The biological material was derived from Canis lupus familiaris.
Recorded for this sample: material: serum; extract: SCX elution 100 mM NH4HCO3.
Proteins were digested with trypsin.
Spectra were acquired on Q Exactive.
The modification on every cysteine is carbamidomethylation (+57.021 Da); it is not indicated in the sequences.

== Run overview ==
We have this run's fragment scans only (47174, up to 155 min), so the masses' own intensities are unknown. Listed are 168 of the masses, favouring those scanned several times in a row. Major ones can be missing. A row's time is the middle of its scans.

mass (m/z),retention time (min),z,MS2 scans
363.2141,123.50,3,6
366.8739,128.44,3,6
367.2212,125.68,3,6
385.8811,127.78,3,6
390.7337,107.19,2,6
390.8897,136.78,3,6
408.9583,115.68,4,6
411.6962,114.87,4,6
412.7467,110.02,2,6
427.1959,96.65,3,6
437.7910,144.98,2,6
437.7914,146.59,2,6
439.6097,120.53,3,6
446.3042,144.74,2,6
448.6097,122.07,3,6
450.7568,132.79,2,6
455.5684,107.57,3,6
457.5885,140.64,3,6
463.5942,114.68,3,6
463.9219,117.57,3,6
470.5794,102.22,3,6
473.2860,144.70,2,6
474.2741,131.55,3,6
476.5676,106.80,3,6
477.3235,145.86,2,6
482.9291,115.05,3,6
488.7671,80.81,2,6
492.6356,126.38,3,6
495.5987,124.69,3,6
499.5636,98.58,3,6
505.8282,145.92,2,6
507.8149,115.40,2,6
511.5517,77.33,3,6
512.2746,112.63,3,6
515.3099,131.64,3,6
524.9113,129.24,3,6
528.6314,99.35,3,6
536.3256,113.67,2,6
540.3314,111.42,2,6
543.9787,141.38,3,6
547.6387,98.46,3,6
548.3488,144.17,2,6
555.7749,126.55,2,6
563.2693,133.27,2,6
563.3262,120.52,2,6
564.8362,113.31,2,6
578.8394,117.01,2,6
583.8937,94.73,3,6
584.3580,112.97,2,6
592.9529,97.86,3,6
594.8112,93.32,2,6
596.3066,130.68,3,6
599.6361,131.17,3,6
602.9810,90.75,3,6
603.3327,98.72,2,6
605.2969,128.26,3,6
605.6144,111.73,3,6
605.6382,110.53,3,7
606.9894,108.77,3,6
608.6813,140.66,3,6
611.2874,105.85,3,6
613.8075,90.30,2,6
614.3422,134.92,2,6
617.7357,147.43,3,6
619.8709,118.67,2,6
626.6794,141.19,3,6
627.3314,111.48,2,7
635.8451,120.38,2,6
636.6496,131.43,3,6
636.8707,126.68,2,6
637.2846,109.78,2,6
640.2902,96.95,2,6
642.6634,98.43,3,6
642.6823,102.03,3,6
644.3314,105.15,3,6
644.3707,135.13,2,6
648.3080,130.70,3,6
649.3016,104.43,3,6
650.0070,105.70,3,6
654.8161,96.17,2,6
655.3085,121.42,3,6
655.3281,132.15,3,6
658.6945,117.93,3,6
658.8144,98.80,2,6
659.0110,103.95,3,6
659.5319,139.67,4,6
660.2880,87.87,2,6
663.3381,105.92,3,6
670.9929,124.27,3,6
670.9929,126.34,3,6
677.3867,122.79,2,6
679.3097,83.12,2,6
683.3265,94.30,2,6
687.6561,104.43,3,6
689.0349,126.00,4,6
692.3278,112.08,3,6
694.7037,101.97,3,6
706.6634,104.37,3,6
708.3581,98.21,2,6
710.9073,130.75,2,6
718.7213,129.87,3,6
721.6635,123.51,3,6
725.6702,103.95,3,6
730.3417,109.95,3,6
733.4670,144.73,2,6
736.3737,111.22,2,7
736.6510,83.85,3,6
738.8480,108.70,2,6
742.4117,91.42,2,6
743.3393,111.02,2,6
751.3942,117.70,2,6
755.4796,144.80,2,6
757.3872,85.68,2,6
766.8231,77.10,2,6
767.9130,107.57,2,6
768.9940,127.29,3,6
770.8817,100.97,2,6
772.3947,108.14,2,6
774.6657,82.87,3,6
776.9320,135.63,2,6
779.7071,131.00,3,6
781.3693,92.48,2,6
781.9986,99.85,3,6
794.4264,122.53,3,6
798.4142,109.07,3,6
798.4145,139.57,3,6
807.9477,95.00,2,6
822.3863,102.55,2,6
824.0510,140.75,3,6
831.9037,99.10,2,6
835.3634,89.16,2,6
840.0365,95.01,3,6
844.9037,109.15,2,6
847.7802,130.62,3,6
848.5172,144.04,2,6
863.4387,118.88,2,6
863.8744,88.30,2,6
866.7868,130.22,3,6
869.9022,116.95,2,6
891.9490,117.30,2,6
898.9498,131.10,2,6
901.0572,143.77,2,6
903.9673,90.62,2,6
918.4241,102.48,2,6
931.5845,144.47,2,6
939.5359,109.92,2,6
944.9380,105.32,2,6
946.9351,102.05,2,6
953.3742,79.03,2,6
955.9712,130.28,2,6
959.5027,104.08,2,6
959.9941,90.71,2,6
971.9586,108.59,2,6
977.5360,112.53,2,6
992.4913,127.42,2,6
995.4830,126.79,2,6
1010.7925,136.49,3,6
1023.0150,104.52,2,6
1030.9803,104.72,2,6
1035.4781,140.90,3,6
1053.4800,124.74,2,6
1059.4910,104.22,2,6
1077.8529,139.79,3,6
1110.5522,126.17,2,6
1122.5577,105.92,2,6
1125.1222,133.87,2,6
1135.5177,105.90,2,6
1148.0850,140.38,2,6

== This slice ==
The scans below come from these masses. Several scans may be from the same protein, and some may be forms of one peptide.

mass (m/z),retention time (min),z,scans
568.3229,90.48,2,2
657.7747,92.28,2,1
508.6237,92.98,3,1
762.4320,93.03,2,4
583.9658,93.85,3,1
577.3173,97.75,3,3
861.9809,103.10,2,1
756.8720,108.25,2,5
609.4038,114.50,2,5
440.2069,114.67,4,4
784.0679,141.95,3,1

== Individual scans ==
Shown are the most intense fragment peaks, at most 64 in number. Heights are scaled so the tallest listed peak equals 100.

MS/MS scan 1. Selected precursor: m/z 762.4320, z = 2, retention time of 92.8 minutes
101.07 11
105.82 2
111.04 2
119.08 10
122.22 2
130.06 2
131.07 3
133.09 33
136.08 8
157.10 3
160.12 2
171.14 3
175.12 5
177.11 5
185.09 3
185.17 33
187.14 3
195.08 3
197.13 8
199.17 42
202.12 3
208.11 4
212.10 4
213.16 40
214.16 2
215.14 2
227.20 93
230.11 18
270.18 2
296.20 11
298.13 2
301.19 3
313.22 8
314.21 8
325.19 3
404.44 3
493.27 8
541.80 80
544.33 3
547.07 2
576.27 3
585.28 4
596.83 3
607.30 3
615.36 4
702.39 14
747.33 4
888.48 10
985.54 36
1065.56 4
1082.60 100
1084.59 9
Leading candidate: VLTQPPSVSAALGQR
Estimated probability: 99%
Other possibilities: nothing close
Source protein: Ig-like domain-containing protein (A0A8C0TVC0)
Fragment annotation:
- 101.07: imm(Q)
- 157.10: int(PS-CO)
- 175.12: y1
- 185.09: int(PS)
- 185.17: a2
- 187.14: int(LT-CO)
- 197.13: int(LT-H2O)
- 202.12: int(TQ-CO)
- 212.10: int(TQ-H2O)
- 213.16: b2
- 215.14: int(LT)
- 230.11: int(TQ)
- 296.20: b3-H2O
- 314.21: b3
- 493.27: y10(2+)
- 541.80: y11(2+)
- 544.33: y5
- 596.83: y12-H2O(2+)
- 615.36: y6
- 702.39: y7
- 985.54: y10
- 1082.60: y11

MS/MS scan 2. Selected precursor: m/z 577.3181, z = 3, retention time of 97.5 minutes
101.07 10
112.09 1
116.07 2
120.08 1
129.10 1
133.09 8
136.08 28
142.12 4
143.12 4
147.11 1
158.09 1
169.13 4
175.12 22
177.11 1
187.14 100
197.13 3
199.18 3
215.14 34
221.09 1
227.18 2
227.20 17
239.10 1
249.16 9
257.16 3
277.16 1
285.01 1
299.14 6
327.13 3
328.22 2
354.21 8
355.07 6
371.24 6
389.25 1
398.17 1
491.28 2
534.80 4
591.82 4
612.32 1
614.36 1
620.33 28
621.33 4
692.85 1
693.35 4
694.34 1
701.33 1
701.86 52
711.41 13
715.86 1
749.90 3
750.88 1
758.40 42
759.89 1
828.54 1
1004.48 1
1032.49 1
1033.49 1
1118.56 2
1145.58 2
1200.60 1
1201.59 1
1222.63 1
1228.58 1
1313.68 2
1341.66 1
Leading candidate: TIIYGNSNRPSGVPVR
Estimated probability: 99%
Other possibilities: nothing close
Source protein: Ig-like domain-containing protein (A0A8C0TVC0)
Fragment annotation:
- 112.09: imm(R-NH3)
- 136.08: imm(Y)
- 158.09: y1-NH3
- 175.12: y1
- 187.14: a2
- 197.13: b2-H2O
- 215.14: b2
- 221.09: int(YG)
- 249.16: int(IY-CO)
- 257.16: y2-NH3
- 277.16: int(IY)
- 328.22: b3
- 354.21: y3-NH3
- 371.24: y3
- 491.28: b4
- 534.80: y10(2+)
- 591.82: y11(2+)
- 614.36: y6
- 620.33: y12(2+)
- 692.85: y13-H2O(2+)
- 693.35: y13-NH3(2+)
- 701.86: y13(2+)
- 711.41: y7
- 749.90: y14-NH3(2+)
- 758.40: y14(2+)
- 1222.63: y12-NH3

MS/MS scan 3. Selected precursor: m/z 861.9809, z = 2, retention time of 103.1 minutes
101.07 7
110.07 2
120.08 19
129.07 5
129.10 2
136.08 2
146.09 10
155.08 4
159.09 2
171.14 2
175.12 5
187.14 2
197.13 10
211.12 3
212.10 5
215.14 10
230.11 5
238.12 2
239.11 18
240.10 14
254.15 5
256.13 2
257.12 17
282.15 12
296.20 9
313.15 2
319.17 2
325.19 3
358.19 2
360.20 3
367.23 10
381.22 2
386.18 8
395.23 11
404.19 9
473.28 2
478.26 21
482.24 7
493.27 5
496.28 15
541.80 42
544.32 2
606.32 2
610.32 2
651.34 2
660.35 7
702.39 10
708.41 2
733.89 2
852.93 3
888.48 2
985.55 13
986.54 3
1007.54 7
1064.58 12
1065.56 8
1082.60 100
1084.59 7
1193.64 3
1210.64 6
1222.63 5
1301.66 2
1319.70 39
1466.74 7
Relative to scan 1, this peptide measures about 199.10 Da heavier. The peaks in common include that scan's y1, y5, y7, y10, y11 and y11(2+).
Leading candidate: QAVLTQPPSVSAALGQR
Estimated probability: 99%
Other possibilities: nothing close
Source protein: Ig-like domain-containing protein (A0A8C0TVC0)
Fragment annotation:
- 101.07: a1
- 175.12: y1
- 187.14: int(LT-CO)
- 197.13: int(LT-H2O)
- 212.10: int(TQ-H2O)
- 215.14: int(LT)
- 230.11: int(TQ)
- 282.15: b3-NH3
- 360.20: y3
- 381.22: int(PPSV)
- 395.23: b4-NH3
- 473.28: y4
- 496.28: b5-NH3
- 541.80: y11(2+)
- 544.32: y5
- 702.39: y7
- 985.55: y10
- 1064.58: y11-H2O
- 1065.56: y11-NH3
- 1082.60: y11

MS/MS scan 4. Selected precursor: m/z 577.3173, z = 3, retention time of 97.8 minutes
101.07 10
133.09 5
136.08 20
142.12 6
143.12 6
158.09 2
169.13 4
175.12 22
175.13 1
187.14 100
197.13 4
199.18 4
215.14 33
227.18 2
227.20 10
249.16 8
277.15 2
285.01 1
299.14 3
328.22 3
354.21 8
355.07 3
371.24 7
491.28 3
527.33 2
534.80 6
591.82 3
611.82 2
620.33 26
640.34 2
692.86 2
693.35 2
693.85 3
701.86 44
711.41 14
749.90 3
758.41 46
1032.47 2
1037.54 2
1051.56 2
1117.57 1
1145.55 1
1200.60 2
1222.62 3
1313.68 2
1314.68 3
The same precursor as scan 2 and at about the same time. Recurring here: scan 2's y1, y3, y7, y10(2+), y11(2+), y12(2+), y13(2+) and y14(2+).
Leading candidate: TIIYGNSNRPSGVPVR
Estimated probability: 99%
Other possibilities: nothing close
Source protein: Ig-like domain-containing protein (A0A8C0TVC0)
Fragment annotation:
- 136.08: imm(Y)
- 158.09: y1-NH3
- 175.12: y1
- 187.14: a2
- 197.13: b2-H2O
- 199.18: int(II-CO)
- 215.14: b2
- 227.18: int(II)
- 249.16: int(IY-CO)
- 277.15: int(IY)
- 328.22: b3
- 354.21: y3-NH3
- 371.24: y3
- 491.28: b4
- 527.33: y5
- 534.80: y10(2+)
- 591.82: y11(2+)
- 611.82: y12-NH3(2+)
- 620.33: y12(2+)
- 692.86: y13-H2O(2+)
- 693.35: y13-NH3(2+)
- 701.86: y13(2+)
- 711.41: y7
- 749.90: y14-NH3(2+)
- 758.41: y14(2+)
- 1051.56: y10-NH3

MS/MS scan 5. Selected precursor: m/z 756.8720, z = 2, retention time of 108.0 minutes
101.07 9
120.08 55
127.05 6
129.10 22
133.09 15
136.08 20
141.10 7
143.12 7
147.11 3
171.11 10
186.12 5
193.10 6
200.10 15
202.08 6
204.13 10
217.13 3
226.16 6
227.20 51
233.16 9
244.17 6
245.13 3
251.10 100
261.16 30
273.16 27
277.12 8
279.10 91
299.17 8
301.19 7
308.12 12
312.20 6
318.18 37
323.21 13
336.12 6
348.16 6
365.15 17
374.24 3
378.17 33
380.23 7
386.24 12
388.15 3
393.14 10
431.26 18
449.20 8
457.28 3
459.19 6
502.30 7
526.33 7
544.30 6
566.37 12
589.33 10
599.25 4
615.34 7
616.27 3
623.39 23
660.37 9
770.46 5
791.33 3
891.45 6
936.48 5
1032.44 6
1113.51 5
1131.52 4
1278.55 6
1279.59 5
Leading candidate: unknown

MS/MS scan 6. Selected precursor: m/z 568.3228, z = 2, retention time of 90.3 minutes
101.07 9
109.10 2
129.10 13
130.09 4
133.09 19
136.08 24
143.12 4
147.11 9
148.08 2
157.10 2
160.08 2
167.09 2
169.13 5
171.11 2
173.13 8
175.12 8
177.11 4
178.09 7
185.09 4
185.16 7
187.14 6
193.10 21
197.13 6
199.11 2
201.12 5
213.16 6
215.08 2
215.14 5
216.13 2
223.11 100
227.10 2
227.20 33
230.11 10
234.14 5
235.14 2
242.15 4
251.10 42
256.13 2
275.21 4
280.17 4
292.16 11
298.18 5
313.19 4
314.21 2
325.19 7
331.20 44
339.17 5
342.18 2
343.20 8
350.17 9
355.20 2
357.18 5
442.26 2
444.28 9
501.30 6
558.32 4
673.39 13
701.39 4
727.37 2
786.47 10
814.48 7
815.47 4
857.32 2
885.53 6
Leading candidate: SYVLTQLPSK
Estimated probability: 99%
Other possibilities: nothing close
Source protein: Ig-like domain-containing protein (A0A8I3QB67)
Fragment annotation:
- 101.07: imm(Q)
- 129.10: y1-H2O
- 130.09: y1-NH3
- 136.08: imm(Y)
- 147.11: y1
- 157.10: int(PS-CO)
- 185.09: int(PS)
- 185.16: int(VL-CO)
- 187.14: int(LT-CO)
- 197.13: int(LT-H2O)
- 213.16: int(VL)
- 215.14: int(LT)
- 216.13: y2-H2O
- 223.11: a2
- 230.11: int(TQ)
- 234.14: y2
- 242.15: int(QL)
- 251.10: b2
- 280.17: int(LPS-H2O)
- 298.18: int(LPS)
- 313.19: y3-H2O
- 314.21: int(VLT)
- 325.19: int(LTQ-H2O)
- 331.20: y3
- 343.20: int(LTQ)
- 350.17: b3
- 444.28: y4
- 673.39: y6
- 786.47: y7

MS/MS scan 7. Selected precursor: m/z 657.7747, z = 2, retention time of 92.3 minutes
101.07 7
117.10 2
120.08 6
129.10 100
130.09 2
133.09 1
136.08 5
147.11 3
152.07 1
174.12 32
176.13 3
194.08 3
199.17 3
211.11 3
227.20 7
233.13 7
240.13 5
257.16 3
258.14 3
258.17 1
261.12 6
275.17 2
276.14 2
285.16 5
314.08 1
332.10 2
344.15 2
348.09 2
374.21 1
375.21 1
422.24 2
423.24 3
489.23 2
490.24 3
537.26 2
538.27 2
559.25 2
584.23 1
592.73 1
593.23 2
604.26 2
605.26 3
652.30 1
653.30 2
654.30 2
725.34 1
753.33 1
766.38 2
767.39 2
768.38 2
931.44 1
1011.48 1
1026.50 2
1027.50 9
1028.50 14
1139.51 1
Leading candidate: KEDTMMGEDMK
Estimated probability: 90%
Other possibilities: nothing close
Source protein: Fibrocystin (PKHD1, E2RK30)
Fragment annotation:
- 129.10: y1-H2O
- 130.09: y1-NH3
- 147.11: y1
- 240.13: b2-H2O
- 258.14: b2
- 261.12: y2-NH3
- 605.26: b5

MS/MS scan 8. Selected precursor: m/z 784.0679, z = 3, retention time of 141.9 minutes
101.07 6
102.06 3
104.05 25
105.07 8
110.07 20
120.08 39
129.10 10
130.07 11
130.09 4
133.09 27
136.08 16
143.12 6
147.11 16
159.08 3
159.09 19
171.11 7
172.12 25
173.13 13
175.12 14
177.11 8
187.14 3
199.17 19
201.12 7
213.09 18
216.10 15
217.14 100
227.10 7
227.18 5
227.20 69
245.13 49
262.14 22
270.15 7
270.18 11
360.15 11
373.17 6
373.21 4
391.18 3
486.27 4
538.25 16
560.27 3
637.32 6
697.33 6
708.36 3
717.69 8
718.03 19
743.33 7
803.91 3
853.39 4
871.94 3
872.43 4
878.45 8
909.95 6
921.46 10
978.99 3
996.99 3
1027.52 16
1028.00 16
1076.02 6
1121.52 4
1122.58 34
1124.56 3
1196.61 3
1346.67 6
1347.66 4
Leading candidate: MLISSPDFLSHPFGIAVFEDK
Estimated probability: 99%
Other possibilities: nothing close
Source protein: Low-density lipoprotein receptor-related protein 8 (LRP8, A0A8C0M813)
Fragment annotation:
- 102.06: imm(E)
- 104.05: imm(M)
- 110.07: imm(H)
- 120.08: imm(F)
- 129.10: y1-H2O
- 130.09: y1-NH3
- 143.12: int(GI-CO)
- 147.11: y1
- 171.11: int(GI)
- 173.13: int(IS-CO)
- 201.12: int(IS)
- 213.09: int(PD)
- 217.14: a2
- 227.18: int(LI)
- 245.13: b2
- 262.14: y2
- 360.15: int(PDF)
- 373.17: y3-H2O
- 391.18: y3
- 486.27: int(PFGIA)
- 538.25: y4
- 560.27: int(PDFLS)
- 637.32: y5
- 697.33: int(PDFLSH)
- 708.36: y6
- 803.91: y14(2+)
- 878.45: y8
- 909.95: y16(2+)
- 996.99: y18(2+)
- 1122.58: y10
- 1346.67: y12

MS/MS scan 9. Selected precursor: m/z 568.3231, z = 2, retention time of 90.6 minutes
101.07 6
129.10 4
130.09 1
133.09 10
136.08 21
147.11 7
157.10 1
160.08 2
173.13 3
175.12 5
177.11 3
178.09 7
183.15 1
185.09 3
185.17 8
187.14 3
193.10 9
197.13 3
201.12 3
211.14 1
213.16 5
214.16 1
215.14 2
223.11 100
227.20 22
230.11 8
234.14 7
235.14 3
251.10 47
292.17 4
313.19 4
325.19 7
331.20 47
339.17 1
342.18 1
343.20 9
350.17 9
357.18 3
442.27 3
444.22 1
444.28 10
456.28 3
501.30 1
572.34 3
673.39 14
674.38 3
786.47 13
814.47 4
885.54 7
The same precursor as scan 6 and at about the same time. Recurring here: that scan's b2, b3, y1, y2, y3, y4, y6 and y7.
Leading candidate: SYVLTQLPSK
Estimated probability: 99%
Other possibilities: nothing close
Source protein: Ig-like domain-containing protein (A0A8I3QB67)
Fragment annotation:
- 101.07: imm(Q)
- 129.10: y1-H2O
- 130.09: y1-NH3
- 136.08: imm(Y)
- 147.11: y1
- 157.10: int(PS-CO)
- 183.15: int(LP-CO)
- 185.09: int(PS)
- 185.17: int(VL-CO)
- 187.14: int(LT-CO)
- 197.13: int(LT-H2O)
- 211.14: int(LP)
- 213.16: int(VL)
- 215.14: int(LT)
- 223.11: a2
- 230.11: int(TQ)
- 234.14: y2
- 251.10: b2
- 313.19: y3-H2O
- 325.19: int(LTQ-H2O)
- 331.20: y3
- 343.20: int(LTQ)
- 350.17: b3
- 442.27: int(VLTQ)
- 444.28: y4
- 456.28: int(LTQL)
- 572.34: y5
- 673.39: y6
- 786.47: y7
- 885.54: y8

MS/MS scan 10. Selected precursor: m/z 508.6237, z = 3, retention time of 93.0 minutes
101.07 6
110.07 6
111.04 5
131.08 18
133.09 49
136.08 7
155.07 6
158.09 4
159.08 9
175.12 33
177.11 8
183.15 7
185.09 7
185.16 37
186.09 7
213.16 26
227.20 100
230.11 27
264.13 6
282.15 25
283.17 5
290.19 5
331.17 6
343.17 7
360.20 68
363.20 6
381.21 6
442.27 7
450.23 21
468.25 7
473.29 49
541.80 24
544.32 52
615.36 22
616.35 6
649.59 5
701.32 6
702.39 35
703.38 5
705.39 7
Same neutral mass as scan 1, in a different charge state and at about the same time. The peaks in common include that scan's b2, y1, y5, y6, y7 and y11(2+).
Leading candidate: VLTQPPSVSAALGQR
Estimated probability: 99%
Other possibilities: nothing close
Source protein: Ig-like domain-containing protein (A0A8C0TVC0)
Fragment annotation:
- 101.07: imm(Q)
- 131.08: int(SA-CO)
- 158.09: y1-NH3
- 159.08: int(SA)
- 175.12: y1
- 185.09: int(PS)
- 185.16: a2
- 186.09: int(GQ)
- 213.16: b2
- 230.11: int(TQ)
- 264.13: int(PPS-H2O)
- 282.15: int(PPS)
- 343.17: y3-NH3
- 360.20: y3
- 381.21: int(PPSV)
- 442.27: b4
- 468.25: int(PPSVS)
- 473.29: y4
- 541.80: y11(2+)
- 544.32: y5
- 615.36: y6
- 702.39: y7
- 705.39: b7-H2O

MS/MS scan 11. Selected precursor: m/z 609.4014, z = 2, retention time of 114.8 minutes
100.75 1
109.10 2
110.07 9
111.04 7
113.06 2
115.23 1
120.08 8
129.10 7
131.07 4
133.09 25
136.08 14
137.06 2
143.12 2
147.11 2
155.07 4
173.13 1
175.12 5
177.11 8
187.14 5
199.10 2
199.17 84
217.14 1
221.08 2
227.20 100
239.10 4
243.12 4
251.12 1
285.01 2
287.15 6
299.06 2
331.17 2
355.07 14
Leading candidate: none found

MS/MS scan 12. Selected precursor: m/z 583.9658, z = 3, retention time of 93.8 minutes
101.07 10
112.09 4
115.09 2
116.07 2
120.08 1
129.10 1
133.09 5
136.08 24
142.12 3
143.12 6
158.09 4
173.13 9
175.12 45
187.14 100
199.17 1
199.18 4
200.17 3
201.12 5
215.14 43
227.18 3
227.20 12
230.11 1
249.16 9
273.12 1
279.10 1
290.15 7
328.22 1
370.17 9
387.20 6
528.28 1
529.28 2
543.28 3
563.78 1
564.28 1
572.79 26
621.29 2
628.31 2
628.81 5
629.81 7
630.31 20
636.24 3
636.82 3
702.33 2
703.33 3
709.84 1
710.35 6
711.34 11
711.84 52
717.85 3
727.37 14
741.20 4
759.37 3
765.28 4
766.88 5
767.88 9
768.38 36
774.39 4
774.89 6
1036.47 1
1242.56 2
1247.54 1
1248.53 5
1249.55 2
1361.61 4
Leading candidate: TLIYDSSSRPSGVPDR
Estimated probability: 99%
Other possibilities: nothing close
Source protein: Ig-like domain-containing protein (A0A8I3PZJ6)
Fragment annotation:
- 112.09: imm(R-NH3)
- 136.08: imm(Y)
- 158.09: y1-NH3
- 175.12: y1
- 187.14: a2
- 199.18: int(LI-CO)
- 215.14: b2
- 227.18: int(LI)
- 273.12: y2-NH3
- 279.10: int(YD)
- 290.15: y2
- 328.22: b3
- 370.17: y3-NH3
- 387.20: y3
- 529.28: y10(2+)
- 543.28: y5
- 564.28: y11-NH3(2+)
- 572.79: y11(2+)
- 621.29: y12-H2O(2+)
- 630.31: y12(2+)
- 703.33: y13-NH3(2+)
- 710.35: y7-NH3
- 711.84: y13(2+)
- 727.37: y7
- 759.37: y14-H2O(2+)
- 768.38: y14(2+)

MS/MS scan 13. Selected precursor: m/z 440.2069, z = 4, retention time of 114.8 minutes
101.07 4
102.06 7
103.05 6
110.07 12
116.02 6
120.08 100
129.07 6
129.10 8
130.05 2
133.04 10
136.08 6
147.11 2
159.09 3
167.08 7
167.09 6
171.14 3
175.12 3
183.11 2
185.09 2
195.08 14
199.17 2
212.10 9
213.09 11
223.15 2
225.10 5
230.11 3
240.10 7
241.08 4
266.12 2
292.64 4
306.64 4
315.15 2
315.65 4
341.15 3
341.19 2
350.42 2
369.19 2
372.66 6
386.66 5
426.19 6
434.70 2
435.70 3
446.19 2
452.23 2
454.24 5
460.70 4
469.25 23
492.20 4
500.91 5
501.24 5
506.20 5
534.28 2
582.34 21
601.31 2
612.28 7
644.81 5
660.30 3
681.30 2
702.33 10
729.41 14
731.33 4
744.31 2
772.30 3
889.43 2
Leading candidate: not identified

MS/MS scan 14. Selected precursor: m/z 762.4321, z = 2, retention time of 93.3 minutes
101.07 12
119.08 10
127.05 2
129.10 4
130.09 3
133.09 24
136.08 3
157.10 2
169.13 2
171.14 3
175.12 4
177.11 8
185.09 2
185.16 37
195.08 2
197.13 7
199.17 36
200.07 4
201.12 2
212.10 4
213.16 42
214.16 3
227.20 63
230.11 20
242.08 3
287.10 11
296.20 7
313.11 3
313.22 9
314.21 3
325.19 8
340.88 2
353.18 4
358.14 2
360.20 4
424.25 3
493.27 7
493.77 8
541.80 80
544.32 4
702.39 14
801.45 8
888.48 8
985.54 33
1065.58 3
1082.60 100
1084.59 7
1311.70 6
Same precursor as scan 1. Shared peaks include that scan's b3, y1, y5, y7, y10, y10(2+), y11 and y11(2+).
Leading candidate: VLTQPPSVSAALGQR
Estimated probability: 99%
Other possibilities: nothing close
Source protein: Ig-like domain-containing protein (A0A8C0TVC0)
Fragment annotation:
- 101.07: imm(Q)
- 157.10: int(PS-CO)
- 175.12: y1
- 185.09: int(PS)
- 185.16: a2
- 212.10: int(TQ-H2O)
- 213.16: b2
- 230.11: int(TQ)
- 296.20: b3-H2O
- 314.21: b3
- 360.20: y3
- 424.25: b4-H2O
- 493.27: y10(2+)
- 493.77: y10(2+)+i
- 541.80: y11(2+)
- 544.32: y5
- 702.39: y7
- 801.45: y8
- 888.48: y9
- 985.54: y10
- 1065.58: y11-NH3
- 1082.60: y11
- 1311.70: y13

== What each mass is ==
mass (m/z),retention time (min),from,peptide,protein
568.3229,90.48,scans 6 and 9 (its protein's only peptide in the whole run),SYVLTQLPSK,Ig-like domain-containing protein (A0A8I3QB67) (rests on one peptide)
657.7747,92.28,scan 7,KEDTMMGEDMK,PKHD1
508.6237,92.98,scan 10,VLTQPPSVSAALGQR,Ig-like domain-containing protein (A0A8C0TVC0)
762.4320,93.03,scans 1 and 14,VLTQPPSVSAALGQR,Ig-like domain-containing protein (A0A8C0TVC0)
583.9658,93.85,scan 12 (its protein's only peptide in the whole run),TLIYDSSSRPSGVPDR,Ig-like domain-containing protein (A0A8I3PZJ6) (rests on one peptide)
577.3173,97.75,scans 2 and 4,TIIYGNSNRPSGVPVR,Ig-like domain-containing protein (A0A8C0TVC0)
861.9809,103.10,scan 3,QAVLTQPPSVSAALGQR,Ig-like domain-containing protein (A0A8C0TVC0)
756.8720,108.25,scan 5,not assigned,-
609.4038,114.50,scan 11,not assigned,-
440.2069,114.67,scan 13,not assigned,-
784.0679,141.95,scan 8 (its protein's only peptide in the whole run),MLISSPDFLSHPFGIAVFEDK,LRP8 (rests on one peptide)

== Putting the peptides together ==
- Scans 1, 2, 3, 4, 10 and 14: 3 peptides of Ig-like domain-containing protein (A0A8C0TVC0). These scans cover residues 24-40 and 71-86 of its 146 residues.